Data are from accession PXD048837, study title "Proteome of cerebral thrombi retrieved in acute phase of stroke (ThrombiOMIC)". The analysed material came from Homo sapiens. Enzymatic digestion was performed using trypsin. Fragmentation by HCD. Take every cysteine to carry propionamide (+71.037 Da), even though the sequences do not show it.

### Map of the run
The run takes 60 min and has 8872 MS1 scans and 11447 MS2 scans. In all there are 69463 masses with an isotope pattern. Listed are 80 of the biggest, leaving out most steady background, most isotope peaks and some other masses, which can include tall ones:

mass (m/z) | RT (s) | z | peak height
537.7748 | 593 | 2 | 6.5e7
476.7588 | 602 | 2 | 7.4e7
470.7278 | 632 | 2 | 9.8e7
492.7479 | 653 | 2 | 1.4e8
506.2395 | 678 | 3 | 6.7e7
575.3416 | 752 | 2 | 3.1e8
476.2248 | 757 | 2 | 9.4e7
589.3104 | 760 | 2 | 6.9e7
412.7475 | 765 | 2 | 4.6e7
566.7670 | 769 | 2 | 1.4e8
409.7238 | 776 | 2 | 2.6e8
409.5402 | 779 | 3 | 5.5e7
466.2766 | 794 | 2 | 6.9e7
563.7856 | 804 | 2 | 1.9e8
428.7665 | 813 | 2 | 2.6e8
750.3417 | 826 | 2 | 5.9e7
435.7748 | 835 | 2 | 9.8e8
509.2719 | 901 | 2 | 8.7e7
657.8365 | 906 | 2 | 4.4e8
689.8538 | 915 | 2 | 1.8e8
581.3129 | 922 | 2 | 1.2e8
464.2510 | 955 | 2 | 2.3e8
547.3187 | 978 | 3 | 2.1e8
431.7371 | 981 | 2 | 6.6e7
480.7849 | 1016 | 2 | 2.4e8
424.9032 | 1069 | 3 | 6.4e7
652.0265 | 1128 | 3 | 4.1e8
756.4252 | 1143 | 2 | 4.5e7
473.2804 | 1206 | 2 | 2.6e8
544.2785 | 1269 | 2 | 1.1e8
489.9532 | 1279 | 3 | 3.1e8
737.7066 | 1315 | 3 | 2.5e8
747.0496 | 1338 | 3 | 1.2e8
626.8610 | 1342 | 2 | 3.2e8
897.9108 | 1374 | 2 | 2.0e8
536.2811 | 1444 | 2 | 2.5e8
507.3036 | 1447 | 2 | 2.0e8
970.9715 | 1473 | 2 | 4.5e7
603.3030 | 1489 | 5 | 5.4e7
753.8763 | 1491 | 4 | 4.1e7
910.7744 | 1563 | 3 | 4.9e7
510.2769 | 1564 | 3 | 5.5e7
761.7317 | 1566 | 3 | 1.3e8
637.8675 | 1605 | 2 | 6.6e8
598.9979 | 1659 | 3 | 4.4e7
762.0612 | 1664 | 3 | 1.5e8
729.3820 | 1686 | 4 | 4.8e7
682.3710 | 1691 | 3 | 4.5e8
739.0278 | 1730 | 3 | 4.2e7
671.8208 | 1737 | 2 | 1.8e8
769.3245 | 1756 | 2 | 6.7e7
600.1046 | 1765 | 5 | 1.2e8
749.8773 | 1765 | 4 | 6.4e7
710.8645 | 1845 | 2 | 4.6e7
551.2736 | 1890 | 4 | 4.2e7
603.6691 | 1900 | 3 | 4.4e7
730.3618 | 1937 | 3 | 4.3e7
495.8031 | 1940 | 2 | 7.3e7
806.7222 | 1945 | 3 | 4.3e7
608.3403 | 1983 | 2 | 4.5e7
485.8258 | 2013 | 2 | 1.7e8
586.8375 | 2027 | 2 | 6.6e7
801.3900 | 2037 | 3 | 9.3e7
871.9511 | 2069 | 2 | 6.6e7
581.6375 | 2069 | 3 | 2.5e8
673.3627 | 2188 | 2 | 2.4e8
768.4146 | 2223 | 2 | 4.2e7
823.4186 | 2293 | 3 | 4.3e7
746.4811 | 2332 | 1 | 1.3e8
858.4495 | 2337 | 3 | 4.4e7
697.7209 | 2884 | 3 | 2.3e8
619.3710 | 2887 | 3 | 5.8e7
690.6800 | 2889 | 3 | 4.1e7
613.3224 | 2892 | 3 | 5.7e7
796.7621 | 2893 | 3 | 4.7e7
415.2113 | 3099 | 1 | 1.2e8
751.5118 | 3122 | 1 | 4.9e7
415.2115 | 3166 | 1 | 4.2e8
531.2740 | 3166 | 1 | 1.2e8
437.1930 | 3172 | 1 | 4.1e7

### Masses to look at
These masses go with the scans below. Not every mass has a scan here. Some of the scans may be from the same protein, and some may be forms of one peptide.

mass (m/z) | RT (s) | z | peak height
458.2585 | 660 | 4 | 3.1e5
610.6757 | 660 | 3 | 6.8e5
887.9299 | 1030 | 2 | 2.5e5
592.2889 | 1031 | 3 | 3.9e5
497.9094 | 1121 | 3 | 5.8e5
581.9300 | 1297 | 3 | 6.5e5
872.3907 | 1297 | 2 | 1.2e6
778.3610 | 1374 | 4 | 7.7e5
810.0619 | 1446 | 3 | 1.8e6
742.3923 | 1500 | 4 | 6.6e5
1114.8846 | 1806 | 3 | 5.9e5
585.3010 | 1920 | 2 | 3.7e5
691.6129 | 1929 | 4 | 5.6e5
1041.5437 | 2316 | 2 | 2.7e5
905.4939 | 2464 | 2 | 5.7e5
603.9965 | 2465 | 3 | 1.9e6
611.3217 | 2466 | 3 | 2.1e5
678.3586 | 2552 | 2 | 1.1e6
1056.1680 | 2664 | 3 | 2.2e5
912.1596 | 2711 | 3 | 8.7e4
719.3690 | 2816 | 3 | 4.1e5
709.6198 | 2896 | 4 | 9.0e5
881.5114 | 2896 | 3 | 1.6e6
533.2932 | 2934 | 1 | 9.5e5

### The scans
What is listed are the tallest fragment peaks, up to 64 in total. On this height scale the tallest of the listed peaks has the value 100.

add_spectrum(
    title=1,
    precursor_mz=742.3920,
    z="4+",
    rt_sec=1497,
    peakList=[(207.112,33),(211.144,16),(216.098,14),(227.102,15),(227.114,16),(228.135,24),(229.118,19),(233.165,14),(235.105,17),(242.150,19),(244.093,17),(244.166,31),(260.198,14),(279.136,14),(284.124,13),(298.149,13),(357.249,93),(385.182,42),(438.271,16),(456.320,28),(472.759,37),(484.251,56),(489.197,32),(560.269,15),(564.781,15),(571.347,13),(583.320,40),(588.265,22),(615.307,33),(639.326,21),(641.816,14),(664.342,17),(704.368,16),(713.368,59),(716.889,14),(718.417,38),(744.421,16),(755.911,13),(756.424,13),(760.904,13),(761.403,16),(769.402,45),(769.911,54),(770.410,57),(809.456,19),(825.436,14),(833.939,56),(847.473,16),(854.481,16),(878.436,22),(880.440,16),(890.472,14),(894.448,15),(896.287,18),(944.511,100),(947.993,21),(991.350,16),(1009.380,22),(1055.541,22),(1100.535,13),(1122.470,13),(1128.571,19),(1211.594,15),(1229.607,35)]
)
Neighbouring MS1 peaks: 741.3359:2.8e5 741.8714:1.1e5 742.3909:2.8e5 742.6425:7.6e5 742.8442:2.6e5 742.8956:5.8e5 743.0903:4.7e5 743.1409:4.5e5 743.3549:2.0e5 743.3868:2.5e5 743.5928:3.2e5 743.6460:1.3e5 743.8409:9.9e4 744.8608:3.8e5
Top hit: AYLGPHPASPHTPVIQIDQPEFDVPLK 99%
Peak assignments: 260.198 -> y2; 357.249 -> y3; 456.320 -> y4; 571.347 -> y5; 718.417 -> y6; 944.511 -> y8; 472.759 -> y8(2+); 235.105 -> b2; 639.326 -> b6; 894.448 -> b9; 1128.571 -> b11; 564.781 -> b11(2+); 1229.607 -> b12; 615.307 -> b12(2+); 713.368 -> b14(2+); 769.911 -> b15(2+); 833.939 -> b16(2+); 890.472 -> b17(2+); 947.993 -> b18(2+); 1055.541 -> y9-NH3; 484.251 -> b5-H2O; 1211.594 -> b12-H2O; 704.368 -> b14-H2O(2+); 760.904 -> b15-H2O(2+); 825.436 -> b16-NH3(2+); 207.112 -> a2; 211.144 -> int PL; 216.098 -> int DQ-CO; 227.102 -> int PE; 229.118 -> int ID; 242.150 -> int IQ; 244.093 -> int DQ; 438.271 -> int PVIQ; 489.197 -> int PEFD; 588.265 -> int PEFDV; 761.403 -> b15-H2O(2+) iso1; 770.410 -> b15(2+) iso1

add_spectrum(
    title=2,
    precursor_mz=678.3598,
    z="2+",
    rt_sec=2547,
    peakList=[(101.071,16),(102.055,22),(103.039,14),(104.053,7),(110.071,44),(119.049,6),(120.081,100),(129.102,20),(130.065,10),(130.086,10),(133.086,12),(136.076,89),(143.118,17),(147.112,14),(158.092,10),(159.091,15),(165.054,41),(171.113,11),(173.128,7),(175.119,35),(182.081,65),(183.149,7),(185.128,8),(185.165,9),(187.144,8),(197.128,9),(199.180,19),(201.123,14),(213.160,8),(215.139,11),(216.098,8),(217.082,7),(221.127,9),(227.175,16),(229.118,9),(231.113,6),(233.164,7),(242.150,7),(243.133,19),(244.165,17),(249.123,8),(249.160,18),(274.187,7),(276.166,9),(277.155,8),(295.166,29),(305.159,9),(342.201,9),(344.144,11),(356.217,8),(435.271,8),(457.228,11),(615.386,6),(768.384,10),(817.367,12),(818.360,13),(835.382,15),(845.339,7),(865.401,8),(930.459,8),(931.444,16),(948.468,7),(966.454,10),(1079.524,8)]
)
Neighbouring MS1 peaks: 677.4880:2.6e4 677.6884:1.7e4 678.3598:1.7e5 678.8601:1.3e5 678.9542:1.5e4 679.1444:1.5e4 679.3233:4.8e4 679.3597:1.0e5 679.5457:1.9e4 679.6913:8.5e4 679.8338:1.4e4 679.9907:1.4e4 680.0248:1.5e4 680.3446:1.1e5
Top hit: LYNTLDDLLLY 99%
Peak assignments: 182.081 -> y1; 295.166 -> y2; 277.155 -> b2; 835.382 -> b7; 948.468 -> b8; 817.367 -> b7-H2O; 818.360 -> b7-NH3; 930.459 -> b8-H2O; 931.444 -> b8-NH3; 249.160 -> a2; 342.201 -> int DLL; 344.144 -> int LDD; 457.228 -> int LDDL; 136.076 -> Imm-Y

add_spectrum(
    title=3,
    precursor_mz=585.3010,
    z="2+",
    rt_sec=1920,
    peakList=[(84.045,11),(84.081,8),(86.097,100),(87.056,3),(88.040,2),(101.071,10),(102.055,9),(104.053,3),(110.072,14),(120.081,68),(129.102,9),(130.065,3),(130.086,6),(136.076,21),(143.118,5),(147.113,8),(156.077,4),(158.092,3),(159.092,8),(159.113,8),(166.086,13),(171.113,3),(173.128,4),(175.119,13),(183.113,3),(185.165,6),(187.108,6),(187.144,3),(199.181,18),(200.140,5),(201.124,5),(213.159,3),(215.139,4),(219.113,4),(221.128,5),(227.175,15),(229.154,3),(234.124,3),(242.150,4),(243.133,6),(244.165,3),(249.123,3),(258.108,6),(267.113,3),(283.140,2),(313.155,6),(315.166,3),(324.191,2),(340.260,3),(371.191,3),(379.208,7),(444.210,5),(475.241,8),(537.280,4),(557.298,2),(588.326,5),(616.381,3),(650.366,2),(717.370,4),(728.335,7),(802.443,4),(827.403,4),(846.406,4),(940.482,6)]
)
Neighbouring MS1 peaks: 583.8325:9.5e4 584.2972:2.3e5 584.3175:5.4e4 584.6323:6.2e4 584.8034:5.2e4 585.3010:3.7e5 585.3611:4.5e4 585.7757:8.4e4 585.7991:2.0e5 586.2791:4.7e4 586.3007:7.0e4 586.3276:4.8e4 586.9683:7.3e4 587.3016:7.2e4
Top hit: [Gln->pyro-Glu]-QVIEELGGWR 99%
Peak assignments: 175.119 -> y1; 475.241 -> y4; 588.326 -> y5; 717.370 -> y6; 846.406 -> y7; 324.191 -> b3; 158.092 -> y1-NH3; 84.045 -> a1; 183.113 -> a2; 86.097 -> Imm-L/I; 101.071 -> Imm-Q; 102.055 -> Imm-E; 159.092 -> Imm-W

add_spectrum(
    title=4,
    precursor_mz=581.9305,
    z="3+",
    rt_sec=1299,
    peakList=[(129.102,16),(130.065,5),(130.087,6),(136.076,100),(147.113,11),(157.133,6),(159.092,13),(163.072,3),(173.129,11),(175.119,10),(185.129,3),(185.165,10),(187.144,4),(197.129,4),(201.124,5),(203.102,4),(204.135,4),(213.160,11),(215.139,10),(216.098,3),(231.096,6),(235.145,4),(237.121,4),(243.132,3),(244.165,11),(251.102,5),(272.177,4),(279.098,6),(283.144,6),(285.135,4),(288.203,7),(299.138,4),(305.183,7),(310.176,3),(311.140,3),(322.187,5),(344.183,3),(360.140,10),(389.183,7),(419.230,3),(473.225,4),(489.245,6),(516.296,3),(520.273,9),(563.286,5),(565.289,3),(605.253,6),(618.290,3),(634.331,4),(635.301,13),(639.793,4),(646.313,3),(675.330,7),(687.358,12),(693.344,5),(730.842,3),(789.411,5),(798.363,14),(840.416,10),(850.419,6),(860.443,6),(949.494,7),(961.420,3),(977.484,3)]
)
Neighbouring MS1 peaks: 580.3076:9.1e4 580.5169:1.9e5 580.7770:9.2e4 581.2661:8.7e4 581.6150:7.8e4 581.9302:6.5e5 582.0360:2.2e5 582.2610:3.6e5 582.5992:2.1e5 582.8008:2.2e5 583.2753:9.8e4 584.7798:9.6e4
Top hit: TEEIFYYYDTNTGK 99%
Peak assignments: 147.113 -> y1; 204.135 -> y2; 305.183 -> y3; 419.230 -> y4; 520.273 -> y5; 635.301 -> y6; 798.363 -> y7; 961.420 -> y8; 231.096 -> b2; 360.140 -> b3; 473.225 -> b4; 129.102 -> y1-H2O; 130.087 -> y1-NH3; 203.102 -> a2; 136.076 -> Imm-Y

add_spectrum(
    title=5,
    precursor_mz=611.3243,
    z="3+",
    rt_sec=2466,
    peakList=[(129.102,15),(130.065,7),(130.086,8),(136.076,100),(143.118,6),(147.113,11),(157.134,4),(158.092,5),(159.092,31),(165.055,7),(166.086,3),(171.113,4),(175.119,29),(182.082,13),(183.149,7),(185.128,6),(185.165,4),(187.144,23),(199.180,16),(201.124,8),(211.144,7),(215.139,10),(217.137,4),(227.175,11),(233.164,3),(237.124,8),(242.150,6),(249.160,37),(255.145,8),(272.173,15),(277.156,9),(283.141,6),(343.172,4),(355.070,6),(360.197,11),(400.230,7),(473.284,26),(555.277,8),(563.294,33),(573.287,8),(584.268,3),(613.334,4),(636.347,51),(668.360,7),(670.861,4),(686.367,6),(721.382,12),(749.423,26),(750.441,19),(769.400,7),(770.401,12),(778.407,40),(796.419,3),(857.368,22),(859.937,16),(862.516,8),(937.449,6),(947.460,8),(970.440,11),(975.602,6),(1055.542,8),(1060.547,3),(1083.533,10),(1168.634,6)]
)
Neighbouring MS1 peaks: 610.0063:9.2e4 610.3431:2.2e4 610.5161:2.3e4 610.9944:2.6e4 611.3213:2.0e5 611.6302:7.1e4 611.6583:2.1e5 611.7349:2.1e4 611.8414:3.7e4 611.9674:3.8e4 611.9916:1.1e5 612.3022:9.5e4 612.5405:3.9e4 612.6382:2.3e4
Top hit: LYNTLDDLLLYINAR, carrying a sodium ion in place of a proton (+21.982 Da) at an undetermined site 90%
Peak assignments: 175.119 -> y1; 360.197 -> y3; 473.284 -> y4; 636.347 -> y5; 749.423 -> y6; 862.516 -> y7; 975.602 -> y8; 670.861 -> y11(2+); 721.382 -> y12(2+); 778.407 -> y13(2+); 859.937 -> y14(2+); 277.156 -> b2; 857.368 -> b7; 970.440 -> b8; 1083.533 -> b9; 158.092 -> y1-NH3; 343.172 -> y3-NH3; 769.400 -> y13-H2O(2+); 249.160 -> a2; 1055.542 -> a9; 187.144 -> int TL-CO; 199.180 -> int LL-CO; 215.139 -> int TL; 227.175 -> int LL; 136.076 -> Imm-Y

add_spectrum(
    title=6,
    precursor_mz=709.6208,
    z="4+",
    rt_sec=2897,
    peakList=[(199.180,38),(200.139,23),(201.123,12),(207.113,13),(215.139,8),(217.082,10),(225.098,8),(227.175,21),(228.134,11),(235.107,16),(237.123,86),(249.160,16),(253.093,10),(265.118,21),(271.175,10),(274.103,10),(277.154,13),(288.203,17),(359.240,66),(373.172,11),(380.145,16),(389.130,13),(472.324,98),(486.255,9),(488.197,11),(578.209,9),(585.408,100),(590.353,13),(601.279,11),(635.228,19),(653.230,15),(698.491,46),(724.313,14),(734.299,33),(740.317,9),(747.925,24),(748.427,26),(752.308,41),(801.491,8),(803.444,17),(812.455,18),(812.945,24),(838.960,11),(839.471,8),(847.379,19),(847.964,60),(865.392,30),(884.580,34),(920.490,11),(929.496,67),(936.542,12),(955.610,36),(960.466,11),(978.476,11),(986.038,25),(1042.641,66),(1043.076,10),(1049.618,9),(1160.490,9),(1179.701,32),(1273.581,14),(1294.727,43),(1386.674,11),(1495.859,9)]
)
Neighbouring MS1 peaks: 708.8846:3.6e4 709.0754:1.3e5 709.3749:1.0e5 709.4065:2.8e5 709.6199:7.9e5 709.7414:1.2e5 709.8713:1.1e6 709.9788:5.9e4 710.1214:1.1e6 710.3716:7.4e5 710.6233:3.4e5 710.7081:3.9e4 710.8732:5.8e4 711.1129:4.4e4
Top hit: TYDSEGVILYAESIDHSAWLLIALR 99%
Peak assignments: 288.203 -> y2; 359.240 -> y3; 472.324 -> y4; 585.408 -> y5; 698.491 -> y6; 955.610 -> y8; 1042.641 -> y9; 1179.701 -> y10; 590.353 -> y10(2+); 1294.727 -> y11; 747.925 -> y13(2+); 847.964 -> y15(2+); 929.496 -> y16(2+); 986.038 -> y17(2+); 265.118 -> b2; 380.145 -> b3; 752.308 -> b7; 865.392 -> b8; 978.476 -> b9; 271.175 -> y2-NH3; 803.444 -> y14-H2O(2+); 838.960 -> y15-H2O(2+); 920.490 -> y16-H2O(2+); 578.209 -> b5-H2O; 635.228 -> b6-H2O; 734.299 -> b7-H2O; 847.379 -> b8-H2O; 960.466 -> b9-H2O; 237.123 -> a2; 724.313 -> a7; 199.180 -> int IL-CO; 201.123 -> int SI; 207.113 -> int YA-CO; 217.082 -> int SE; 225.098 -> int HS; 227.175 -> int IL; 235.107 -> int YA; 249.160 -> int LY-CO; 253.093 -> int DH; 274.103 -> int SEG; 277.154 -> int LY; 373.172 -> int SEGV; 389.130 -> int DSEG; 748.427 -> y13(2+) iso1

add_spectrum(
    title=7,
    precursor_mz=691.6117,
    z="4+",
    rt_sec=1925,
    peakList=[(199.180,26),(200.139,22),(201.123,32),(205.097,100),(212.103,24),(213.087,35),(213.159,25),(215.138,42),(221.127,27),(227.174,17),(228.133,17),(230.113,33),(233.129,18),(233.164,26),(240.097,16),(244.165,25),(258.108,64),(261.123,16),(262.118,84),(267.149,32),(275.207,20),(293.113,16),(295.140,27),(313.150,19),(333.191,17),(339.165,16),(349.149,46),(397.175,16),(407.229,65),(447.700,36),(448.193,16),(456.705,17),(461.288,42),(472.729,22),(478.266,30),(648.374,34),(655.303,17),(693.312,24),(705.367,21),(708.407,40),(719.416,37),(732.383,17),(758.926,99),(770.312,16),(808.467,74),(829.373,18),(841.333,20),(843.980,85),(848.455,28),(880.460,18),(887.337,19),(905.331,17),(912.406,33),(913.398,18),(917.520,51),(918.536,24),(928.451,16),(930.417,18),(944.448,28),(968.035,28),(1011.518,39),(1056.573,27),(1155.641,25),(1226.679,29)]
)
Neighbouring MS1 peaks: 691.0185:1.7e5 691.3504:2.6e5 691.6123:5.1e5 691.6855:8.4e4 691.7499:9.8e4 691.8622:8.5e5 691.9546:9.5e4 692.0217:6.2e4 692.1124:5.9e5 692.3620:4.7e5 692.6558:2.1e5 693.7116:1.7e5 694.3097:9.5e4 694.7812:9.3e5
Top hit: QEPSQGTTTFAVTSILRVAAEDWKK 90%
Peak assignments: 275.207 -> y2; 461.288 -> y3; 705.367 -> y5; 708.407 -> y12(2+); 758.926 -> y13(2+); 808.467 -> y14(2+); 843.980 -> y15(2+); 917.520 -> y16(2+); 968.035 -> y17(2+); 258.108 -> b2; 829.373 -> b8; 930.417 -> b9; 240.097 -> b2-H2O; 912.406 -> b9-H2O; 913.398 -> b9-NH3; 230.113 -> a2; 295.140 -> int PSQ-H2O; 313.150 -> int PSQ
Likely interfering peptide: ADAVTLDGGFIYEAGLAPYK/3 at m/z 691.02, with 407.229 -> y3; 478.266 -> y4; 648.374 -> y6; 848.455 -> y8; 1011.518 -> y9

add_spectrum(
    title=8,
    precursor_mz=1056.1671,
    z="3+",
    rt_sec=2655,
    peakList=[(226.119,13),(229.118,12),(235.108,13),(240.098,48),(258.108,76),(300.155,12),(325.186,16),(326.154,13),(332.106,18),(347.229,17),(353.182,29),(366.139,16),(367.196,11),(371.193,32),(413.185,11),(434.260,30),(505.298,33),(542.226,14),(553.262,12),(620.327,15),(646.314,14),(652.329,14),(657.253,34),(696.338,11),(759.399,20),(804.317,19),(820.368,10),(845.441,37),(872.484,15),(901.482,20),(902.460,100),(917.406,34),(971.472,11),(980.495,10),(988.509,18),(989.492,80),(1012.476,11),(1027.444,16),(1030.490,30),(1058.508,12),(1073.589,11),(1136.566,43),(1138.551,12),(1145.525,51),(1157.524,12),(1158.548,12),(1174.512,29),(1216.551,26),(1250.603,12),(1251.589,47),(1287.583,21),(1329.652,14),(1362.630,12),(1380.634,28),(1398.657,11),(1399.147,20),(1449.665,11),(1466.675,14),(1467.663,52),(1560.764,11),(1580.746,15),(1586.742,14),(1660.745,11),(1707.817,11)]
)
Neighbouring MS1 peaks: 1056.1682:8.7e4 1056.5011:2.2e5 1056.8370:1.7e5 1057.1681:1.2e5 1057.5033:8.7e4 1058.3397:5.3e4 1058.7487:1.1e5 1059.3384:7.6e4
Top hit: EQLPPMSEDFLLDALSEDFSGPQN[Deamidated]ASSLK 99%
Peak assignments: 347.229 -> y3; 434.260 -> y4; 505.298 -> y5; 620.327 -> y6; 845.441 -> y8; 902.460 -> y9; 989.492 -> y10; 1136.566 -> y11; 1251.589 -> y12; 1380.634 -> y13; 1467.663 -> y14; 1580.746 -> y15; 1398.657 -> y26(2+); 258.108 -> b2; 371.193 -> b3; 696.338 -> b6; 1027.444 -> b9; 1174.512 -> b10; 1287.583 -> b11; 1586.742 -> b14; 971.472 -> y10-H2O; 1362.630 -> y13-H2O; 1449.665 -> y14-H2O; 240.098 -> b2-H2O; 353.182 -> b3-H2O; 226.119 -> int PQ; 229.118 -> int LD; 235.108 -> int FS; 300.155 -> int LDA; 326.154 -> int PPM; 413.185 -> int PPMS; 542.226 -> int PPMSE; 657.253 -> int PPMSED; 1399.147 -> y26(2+) iso1

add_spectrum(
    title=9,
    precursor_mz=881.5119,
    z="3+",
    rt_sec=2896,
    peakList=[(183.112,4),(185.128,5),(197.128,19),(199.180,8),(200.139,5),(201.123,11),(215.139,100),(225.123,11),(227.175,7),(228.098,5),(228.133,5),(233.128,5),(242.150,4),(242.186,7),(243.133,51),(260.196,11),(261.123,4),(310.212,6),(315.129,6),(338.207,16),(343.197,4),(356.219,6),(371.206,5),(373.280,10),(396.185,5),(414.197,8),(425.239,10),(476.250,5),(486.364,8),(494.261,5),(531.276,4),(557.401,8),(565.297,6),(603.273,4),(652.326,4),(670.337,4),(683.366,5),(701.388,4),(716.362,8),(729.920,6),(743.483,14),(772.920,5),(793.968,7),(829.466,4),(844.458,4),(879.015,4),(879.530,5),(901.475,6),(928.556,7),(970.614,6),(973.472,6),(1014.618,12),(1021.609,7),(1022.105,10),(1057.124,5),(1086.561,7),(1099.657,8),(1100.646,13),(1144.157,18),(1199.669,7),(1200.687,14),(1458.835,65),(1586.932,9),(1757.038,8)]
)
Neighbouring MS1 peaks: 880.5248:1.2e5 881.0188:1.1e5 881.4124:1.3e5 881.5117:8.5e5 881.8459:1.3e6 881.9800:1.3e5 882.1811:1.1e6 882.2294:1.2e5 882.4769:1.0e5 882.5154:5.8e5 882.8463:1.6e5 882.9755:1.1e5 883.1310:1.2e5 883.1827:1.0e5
Top hit: EIISSASVVGLKPYVENIWALLLK 99%
Peak assignments: 260.196 -> y2; 373.280 -> y3; 486.364 -> y4; 557.401 -> y5; 743.483 -> y6; 970.614 -> y8; 1099.657 -> y9; 1458.835 -> y12; 729.920 -> y12(2+); 1586.932 -> y13; 793.968 -> y13(2+); 1757.038 -> y15; 879.015 -> y15(2+); 928.556 -> y16(2+); 1021.609 -> y18(2+); 1057.124 -> y19(2+); 1100.646 -> y20(2+); 1144.157 -> y21(2+); 1200.687 -> y22(2+); 243.133 -> b2; 356.219 -> b3; 242.186 -> y2-H2O; 225.123 -> b2-H2O; 338.207 -> b3-H2O; 425.239 -> b4-H2O; 670.337 -> b7-H2O; 215.139 -> a2; 183.112 -> int IS-H2O; 185.128 -> int AL; 199.180 -> int II-CO; 200.139 -> int NI-CO; 201.123 -> int IS; 227.175 -> int II; 228.133 -> int NI; 233.128 -> int PY-CO; 261.123 -> int PY; 343.197 -> int SVVG; 371.206 -> int IWA; 603.273 -> int PYVEN; 716.362 -> int PYVENI; 1022.105 -> y18(2+) iso1

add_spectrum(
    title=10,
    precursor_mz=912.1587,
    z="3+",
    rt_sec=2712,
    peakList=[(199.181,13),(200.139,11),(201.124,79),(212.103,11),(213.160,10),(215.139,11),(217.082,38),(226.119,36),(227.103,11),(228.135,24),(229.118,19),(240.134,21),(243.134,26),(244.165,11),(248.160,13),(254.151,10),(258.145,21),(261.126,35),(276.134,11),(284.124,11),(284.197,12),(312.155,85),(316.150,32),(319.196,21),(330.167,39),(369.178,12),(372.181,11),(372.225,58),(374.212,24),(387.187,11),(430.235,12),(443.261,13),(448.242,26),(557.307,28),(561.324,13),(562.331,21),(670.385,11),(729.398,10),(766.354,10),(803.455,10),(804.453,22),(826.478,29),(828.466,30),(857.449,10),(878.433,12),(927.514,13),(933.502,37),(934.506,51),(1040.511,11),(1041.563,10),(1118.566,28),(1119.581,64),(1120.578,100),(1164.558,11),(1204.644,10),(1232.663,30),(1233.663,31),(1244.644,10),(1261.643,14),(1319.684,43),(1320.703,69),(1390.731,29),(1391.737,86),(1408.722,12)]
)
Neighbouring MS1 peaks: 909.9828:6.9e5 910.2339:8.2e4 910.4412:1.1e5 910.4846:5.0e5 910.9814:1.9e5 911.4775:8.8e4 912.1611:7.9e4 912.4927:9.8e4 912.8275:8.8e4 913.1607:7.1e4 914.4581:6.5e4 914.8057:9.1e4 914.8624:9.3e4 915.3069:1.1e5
Top hit: LM[Oxidation]LAVGGAVLGSLQFGYNTGVINAPQK 99%
Peak assignments: 372.225 -> y3; 443.261 -> y4; 557.307 -> y5; 670.385 -> y6; 826.478 -> y8; 927.514 -> y9; 1041.563 -> y10; 1204.644 -> y11; 1261.643 -> y12; 1408.722 -> y13; 261.126 -> b2; 374.212 -> b3; 729.398 -> b8; 828.466 -> b9; 258.145 -> y2-NH3; 1244.644 -> y12-NH3; 1390.731 -> y13-H2O; 228.135 -> int AVG; 284.197 -> int LAV

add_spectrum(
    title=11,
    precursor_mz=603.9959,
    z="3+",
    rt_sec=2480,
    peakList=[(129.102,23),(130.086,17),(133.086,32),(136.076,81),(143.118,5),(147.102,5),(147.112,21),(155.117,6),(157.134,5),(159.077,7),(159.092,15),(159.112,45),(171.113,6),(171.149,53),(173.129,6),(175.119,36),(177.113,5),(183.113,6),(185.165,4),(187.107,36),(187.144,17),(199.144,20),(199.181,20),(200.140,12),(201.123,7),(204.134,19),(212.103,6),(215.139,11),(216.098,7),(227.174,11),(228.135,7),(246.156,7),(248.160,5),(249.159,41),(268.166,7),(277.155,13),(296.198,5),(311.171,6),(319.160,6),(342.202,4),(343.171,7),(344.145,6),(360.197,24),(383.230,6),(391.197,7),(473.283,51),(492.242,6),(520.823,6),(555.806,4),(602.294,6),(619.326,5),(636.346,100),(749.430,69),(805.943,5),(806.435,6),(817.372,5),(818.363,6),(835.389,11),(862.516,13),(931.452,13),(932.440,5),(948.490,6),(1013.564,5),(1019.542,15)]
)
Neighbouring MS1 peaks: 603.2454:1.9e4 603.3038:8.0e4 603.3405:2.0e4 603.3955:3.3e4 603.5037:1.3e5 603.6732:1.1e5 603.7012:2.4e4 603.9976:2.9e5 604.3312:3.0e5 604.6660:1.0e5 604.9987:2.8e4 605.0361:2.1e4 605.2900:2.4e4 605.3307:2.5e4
Relative to scan 5, the neutral mass is about 21.99 Da lighter. Shared peaks include scan 5's b2, y1, y3, y4, y5, y6 and y7. Shifted by that mass: that scan's b7 to 835.389.
Top hit: LYNTLDDLLLYINAR 99%
Peak assignments: 175.119 -> y1; 246.156 -> y2; 360.197 -> y3; 473.283 -> y4; 636.346 -> y5; 749.430 -> y6; 862.516 -> y7; 277.155 -> b2; 391.197 -> b3; 492.242 -> b4; 835.389 -> b7; 343.171 -> y3-NH3; 817.372 -> b7-H2O; 818.363 -> b7-NH3; 249.159 -> a2; 187.144 -> int TL-CO; 199.181 -> int LL-CO; 200.140 -> int IN-CO; 215.139 -> int TL; 216.098 -> int NT; 227.174 -> int LL; 228.135 -> int IN; 342.202 -> int DLL; 344.145 -> int LDD; 136.076 -> Imm-Y

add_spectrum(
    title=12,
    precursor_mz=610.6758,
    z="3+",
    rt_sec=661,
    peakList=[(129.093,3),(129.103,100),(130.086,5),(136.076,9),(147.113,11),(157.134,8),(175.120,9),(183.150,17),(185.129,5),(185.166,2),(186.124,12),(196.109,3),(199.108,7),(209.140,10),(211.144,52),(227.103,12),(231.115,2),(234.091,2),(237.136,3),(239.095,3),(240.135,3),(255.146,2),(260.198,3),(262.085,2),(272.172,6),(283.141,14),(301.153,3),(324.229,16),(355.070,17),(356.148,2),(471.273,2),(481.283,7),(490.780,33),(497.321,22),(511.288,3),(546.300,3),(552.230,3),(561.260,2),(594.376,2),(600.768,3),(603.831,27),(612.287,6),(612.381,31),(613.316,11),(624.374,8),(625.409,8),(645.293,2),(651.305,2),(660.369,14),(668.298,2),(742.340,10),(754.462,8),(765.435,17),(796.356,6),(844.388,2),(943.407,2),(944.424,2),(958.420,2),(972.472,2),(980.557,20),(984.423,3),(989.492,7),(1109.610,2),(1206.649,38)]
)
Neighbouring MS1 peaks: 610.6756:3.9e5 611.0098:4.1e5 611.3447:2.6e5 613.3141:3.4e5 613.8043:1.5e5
Top hit: DGKPLLPEPEEKPKPR 99%
Peak assignments: 175.120 -> y1; 272.172 -> y2; 497.321 -> y4; 625.409 -> y5; 754.462 -> y6; 980.557 -> y8; 490.780 -> y8(2+); 1109.610 -> y9; 1206.649 -> y10; 603.831 -> y10(2+); 660.369 -> y11(2+); 765.435 -> y13(2+); 301.153 -> b3; 511.288 -> b5; 624.374 -> b6; 255.146 -> y2-NH3; 546.300 -> y9-H2O(2+); 283.141 -> b3-H2O; 324.229 -> int PLL; 356.148 -> int EPE

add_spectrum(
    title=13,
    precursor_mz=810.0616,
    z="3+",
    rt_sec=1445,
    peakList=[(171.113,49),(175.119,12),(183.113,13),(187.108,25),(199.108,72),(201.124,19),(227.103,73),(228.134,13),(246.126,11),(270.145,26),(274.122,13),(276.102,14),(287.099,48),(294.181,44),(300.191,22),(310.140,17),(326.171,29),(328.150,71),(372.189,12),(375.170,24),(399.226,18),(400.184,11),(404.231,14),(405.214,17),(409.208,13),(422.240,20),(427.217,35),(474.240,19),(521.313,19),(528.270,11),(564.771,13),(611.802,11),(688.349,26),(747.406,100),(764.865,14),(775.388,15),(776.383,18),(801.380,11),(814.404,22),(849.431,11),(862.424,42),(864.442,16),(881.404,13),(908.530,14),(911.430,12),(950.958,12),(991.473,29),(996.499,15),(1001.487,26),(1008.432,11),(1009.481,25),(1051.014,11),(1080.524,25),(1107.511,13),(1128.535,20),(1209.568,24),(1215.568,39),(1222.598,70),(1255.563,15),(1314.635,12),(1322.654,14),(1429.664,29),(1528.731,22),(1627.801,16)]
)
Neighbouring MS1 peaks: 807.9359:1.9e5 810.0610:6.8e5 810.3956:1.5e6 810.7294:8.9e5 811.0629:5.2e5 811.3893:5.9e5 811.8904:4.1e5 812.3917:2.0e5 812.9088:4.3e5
Top hit: TPEVTCVVVDVSHEDPEVQFK 99%
Peak assignments: 294.181 -> y2; 422.240 -> y3; 521.313 -> y4; 747.406 -> y6; 862.424 -> y7; 991.473 -> y8; 1128.535 -> y9; 564.771 -> y9(2+); 1215.568 -> y10; 1314.635 -> y11; 1429.664 -> y12; 1528.731 -> y13; 764.865 -> y13(2+); 1627.801 -> y14; 814.404 -> y14(2+); 950.958 -> y16(2+); 1001.487 -> y17(2+); 1051.014 -> y18(2+); 776.383 -> y20(3+); 199.108 -> b2; 328.150 -> b3; 427.217 -> b4; 528.270 -> b5; 801.380 -> b7; 404.231 -> y3-H2O; 405.214 -> y3-NH3; 310.140 -> b3-H2O; 409.208 -> b4-H2O; 171.113 -> a2; 399.226 -> a4; 183.113 -> int VT-H2O; 187.108 -> int VS; 201.124 -> int VT; 227.103 -> int PE; 228.134 -> int VQ; 246.126 -> int CV-CO; 274.122 -> int CV; 276.102 -> int TC; 326.171 -> int PEV; 375.170 -> int VTC; 474.240 -> int VTCV

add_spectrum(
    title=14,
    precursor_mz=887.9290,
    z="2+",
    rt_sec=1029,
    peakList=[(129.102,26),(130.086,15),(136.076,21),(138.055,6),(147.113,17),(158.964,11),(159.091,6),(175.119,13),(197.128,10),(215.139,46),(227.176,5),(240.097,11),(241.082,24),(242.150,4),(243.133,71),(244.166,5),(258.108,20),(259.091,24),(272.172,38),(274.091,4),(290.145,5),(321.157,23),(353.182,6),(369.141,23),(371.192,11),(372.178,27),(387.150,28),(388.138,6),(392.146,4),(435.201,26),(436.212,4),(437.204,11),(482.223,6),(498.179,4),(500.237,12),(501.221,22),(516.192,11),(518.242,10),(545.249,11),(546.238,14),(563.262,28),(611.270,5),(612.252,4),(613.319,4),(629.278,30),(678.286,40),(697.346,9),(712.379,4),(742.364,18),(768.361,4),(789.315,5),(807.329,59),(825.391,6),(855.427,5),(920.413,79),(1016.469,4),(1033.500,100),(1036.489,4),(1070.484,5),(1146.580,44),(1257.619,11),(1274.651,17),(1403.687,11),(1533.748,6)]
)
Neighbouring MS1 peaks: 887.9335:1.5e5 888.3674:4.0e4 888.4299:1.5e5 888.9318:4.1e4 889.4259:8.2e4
Top hit: LEEEQIILEDQNCK 99%
Peak assignments: 147.113 -> y1; 321.157 -> y2; 435.201 -> y3; 563.262 -> y4; 678.286 -> y5; 807.329 -> y6; 920.413 -> y7; 1033.500 -> y8; 1146.580 -> y9; 1274.651 -> y10; 1403.687 -> y11; 243.133 -> b2; 372.178 -> b3; 501.221 -> b4; 629.278 -> b5; 742.364 -> b6; 129.102 -> y1-H2O; 130.086 -> y1-NH3; 545.249 -> y4-H2O; 546.238 -> y4-NH3; 789.315 -> y6-H2O; 1016.469 -> y8-NH3; 1257.619 -> y10-NH3; 611.270 -> b5-H2O; 612.252 -> b5-NH3; 215.139 -> a2; 227.176 -> int II; 240.097 -> int EQ-H2O; 241.082 -> int EE-H2O; 242.150 -> int QI; 258.108 -> int EQ; 259.091 -> int EE; 353.182 -> int EQI-H2O; 369.141 -> int EEQ-H2O; 371.192 -> int EQI; 387.150 -> int EEQ; 388.138 -> int EEE; 500.237 -> int EEQI; 516.192 -> int EEEQ

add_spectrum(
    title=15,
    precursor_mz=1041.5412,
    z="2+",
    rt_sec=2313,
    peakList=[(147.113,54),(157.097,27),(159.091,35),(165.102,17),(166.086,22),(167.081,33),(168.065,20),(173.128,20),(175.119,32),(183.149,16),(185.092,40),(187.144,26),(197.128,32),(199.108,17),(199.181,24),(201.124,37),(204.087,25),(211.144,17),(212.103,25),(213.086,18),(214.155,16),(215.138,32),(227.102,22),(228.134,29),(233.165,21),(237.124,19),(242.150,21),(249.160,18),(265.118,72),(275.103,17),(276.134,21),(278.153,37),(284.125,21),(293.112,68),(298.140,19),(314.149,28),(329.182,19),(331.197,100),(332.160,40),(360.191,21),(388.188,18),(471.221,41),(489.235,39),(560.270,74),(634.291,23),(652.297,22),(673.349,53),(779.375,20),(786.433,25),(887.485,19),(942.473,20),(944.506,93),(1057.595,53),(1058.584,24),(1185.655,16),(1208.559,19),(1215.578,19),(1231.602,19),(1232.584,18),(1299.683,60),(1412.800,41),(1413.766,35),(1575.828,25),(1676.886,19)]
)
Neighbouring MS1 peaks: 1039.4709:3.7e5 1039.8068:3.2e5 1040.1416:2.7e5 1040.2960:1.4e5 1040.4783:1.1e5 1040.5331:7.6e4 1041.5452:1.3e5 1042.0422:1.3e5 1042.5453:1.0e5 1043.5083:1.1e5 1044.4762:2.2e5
Top hit: EYLTYLNQLGTLLGGDPSK 99%
Peak assignments: 147.113 -> y1; 331.197 -> y3; 560.270 -> y6; 673.349 -> y7; 786.433 -> y8; 887.485 -> y9; 944.506 -> y10; 1057.595 -> y11; 1185.655 -> y12; 1299.683 -> y13; 1412.800 -> y14; 1575.828 -> y15; 1676.886 -> y16; 293.112 -> b2; 275.103 -> b2-H2O; 388.188 -> b3-H2O; 489.235 -> b4-H2O; 652.297 -> b5-H2O; 265.118 -> a2; 157.097 -> int PS-CO; 167.081 -> int PS-H2O; 185.092 -> int PS; 187.144 -> int LT-CO; 197.128 -> int LT-H2O; 213.086 -> int DP; 214.155 -> int QL-CO; 215.138 -> int LT; 228.134 -> int LN; 242.150 -> int QL

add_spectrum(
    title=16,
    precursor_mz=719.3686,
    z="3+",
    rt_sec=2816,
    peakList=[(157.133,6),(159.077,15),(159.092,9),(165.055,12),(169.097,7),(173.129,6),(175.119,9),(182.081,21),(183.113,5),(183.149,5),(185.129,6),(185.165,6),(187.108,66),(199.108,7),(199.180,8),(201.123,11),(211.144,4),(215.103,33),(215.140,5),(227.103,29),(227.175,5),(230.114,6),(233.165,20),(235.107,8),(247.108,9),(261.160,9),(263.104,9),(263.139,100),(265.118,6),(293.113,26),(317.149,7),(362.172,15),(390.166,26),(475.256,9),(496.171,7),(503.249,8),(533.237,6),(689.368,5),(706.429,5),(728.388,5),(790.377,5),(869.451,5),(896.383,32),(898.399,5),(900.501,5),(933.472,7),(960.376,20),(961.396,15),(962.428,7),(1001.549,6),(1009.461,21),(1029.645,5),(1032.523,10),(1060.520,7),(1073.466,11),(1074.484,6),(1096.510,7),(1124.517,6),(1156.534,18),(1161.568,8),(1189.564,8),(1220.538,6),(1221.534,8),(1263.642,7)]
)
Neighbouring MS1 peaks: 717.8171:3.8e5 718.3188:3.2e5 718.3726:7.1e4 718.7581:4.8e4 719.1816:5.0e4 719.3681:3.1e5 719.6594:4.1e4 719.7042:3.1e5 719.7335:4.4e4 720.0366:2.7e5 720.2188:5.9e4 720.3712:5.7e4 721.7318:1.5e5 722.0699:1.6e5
Top hit: SAASYALGSISVGNLPEYLPF 60%
Peak assignments: 263.139 -> y2; 159.077 -> b2; 230.114 -> b3; 317.149 -> b4; 1032.523 -> y9-NH3; 533.237 -> b6-H2O; 790.377 -> b9-H2O

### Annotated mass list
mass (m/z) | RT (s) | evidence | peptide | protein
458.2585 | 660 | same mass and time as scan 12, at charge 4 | DGKPLLPEPEEKPKPR | CAST
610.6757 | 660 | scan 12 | DGKPLLPEPEEKPKPR | CAST
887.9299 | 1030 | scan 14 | LEEEQIILEDQNCK | MYH9
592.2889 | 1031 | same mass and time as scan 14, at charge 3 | LEEEQIILEDQNCK | MYH9
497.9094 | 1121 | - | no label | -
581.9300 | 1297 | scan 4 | TEEIFYYYDTNTGK | OLFM4
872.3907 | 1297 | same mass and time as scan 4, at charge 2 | TEEIFYYYDTNTGK | OLFM4
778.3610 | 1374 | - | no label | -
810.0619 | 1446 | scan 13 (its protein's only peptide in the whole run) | TPEVTCVVVDVSHEDPEVQFK | IGHG3 (rests on one peptide)
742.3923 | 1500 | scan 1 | AYLGPHPASPHTPVIQIDQPEFDVPLK | KEL
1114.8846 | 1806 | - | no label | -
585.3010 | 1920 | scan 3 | [Gln->pyro-Glu]-QVIEELGGWR | KEL
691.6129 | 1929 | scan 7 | QEPSQGTTTFAVTSILRVAAEDWKK | IGHA1
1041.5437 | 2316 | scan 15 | EYLTYLNQLGTLLGGDPSK | KEL
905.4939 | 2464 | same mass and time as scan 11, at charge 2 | LYNTLDDLLLYINAR | OLFM4
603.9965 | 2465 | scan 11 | LYNTLDDLLLYINAR | OLFM4
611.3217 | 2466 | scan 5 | LYNTLDDLLLYINAR and a sodium ion in place of a proton (+21.982 Da), position not fixed by the fragments | OLFM4
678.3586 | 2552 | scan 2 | LYNTLDDLLLY | OLFM4
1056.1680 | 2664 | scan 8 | EQLPPMSEDFLLDALSEDFSGPQN[Deamidated]ASSLK | CAST
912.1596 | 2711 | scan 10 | LM[Oxidation]LAVGGAVLGSLQFGYNTGVINAPQK | SLC2A1
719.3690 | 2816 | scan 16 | SAASYALGSISVGNLPEYLPF (uncertain) | CAND1, if the peptide is right
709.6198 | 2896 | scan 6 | TYDSEGVILYAESIDHSAWLLIALR | PROS1
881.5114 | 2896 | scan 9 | EIISSASVVGLKPYVENIWALLLK | CAND1
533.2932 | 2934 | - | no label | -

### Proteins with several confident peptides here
- Scans 1, 3 and 15: 3 peptides of Kell blood group glycoprotein (KEL, P23276). These scans cover residues 171-180, 209-235 and 249-267 of its 732 residues.
- Scans 2, 4, 5 and 11: 3 peptides of Olfactomedin-4 (OLFM4, Q6UX06). These scans cover residues 305-319 and 450-463 of its 510 residues.
- Scans 8 and 12: 2 peptides of Calpastatin (CAST, P20810). These scans cover residues 348-363 and 501-529 of its 708 residues.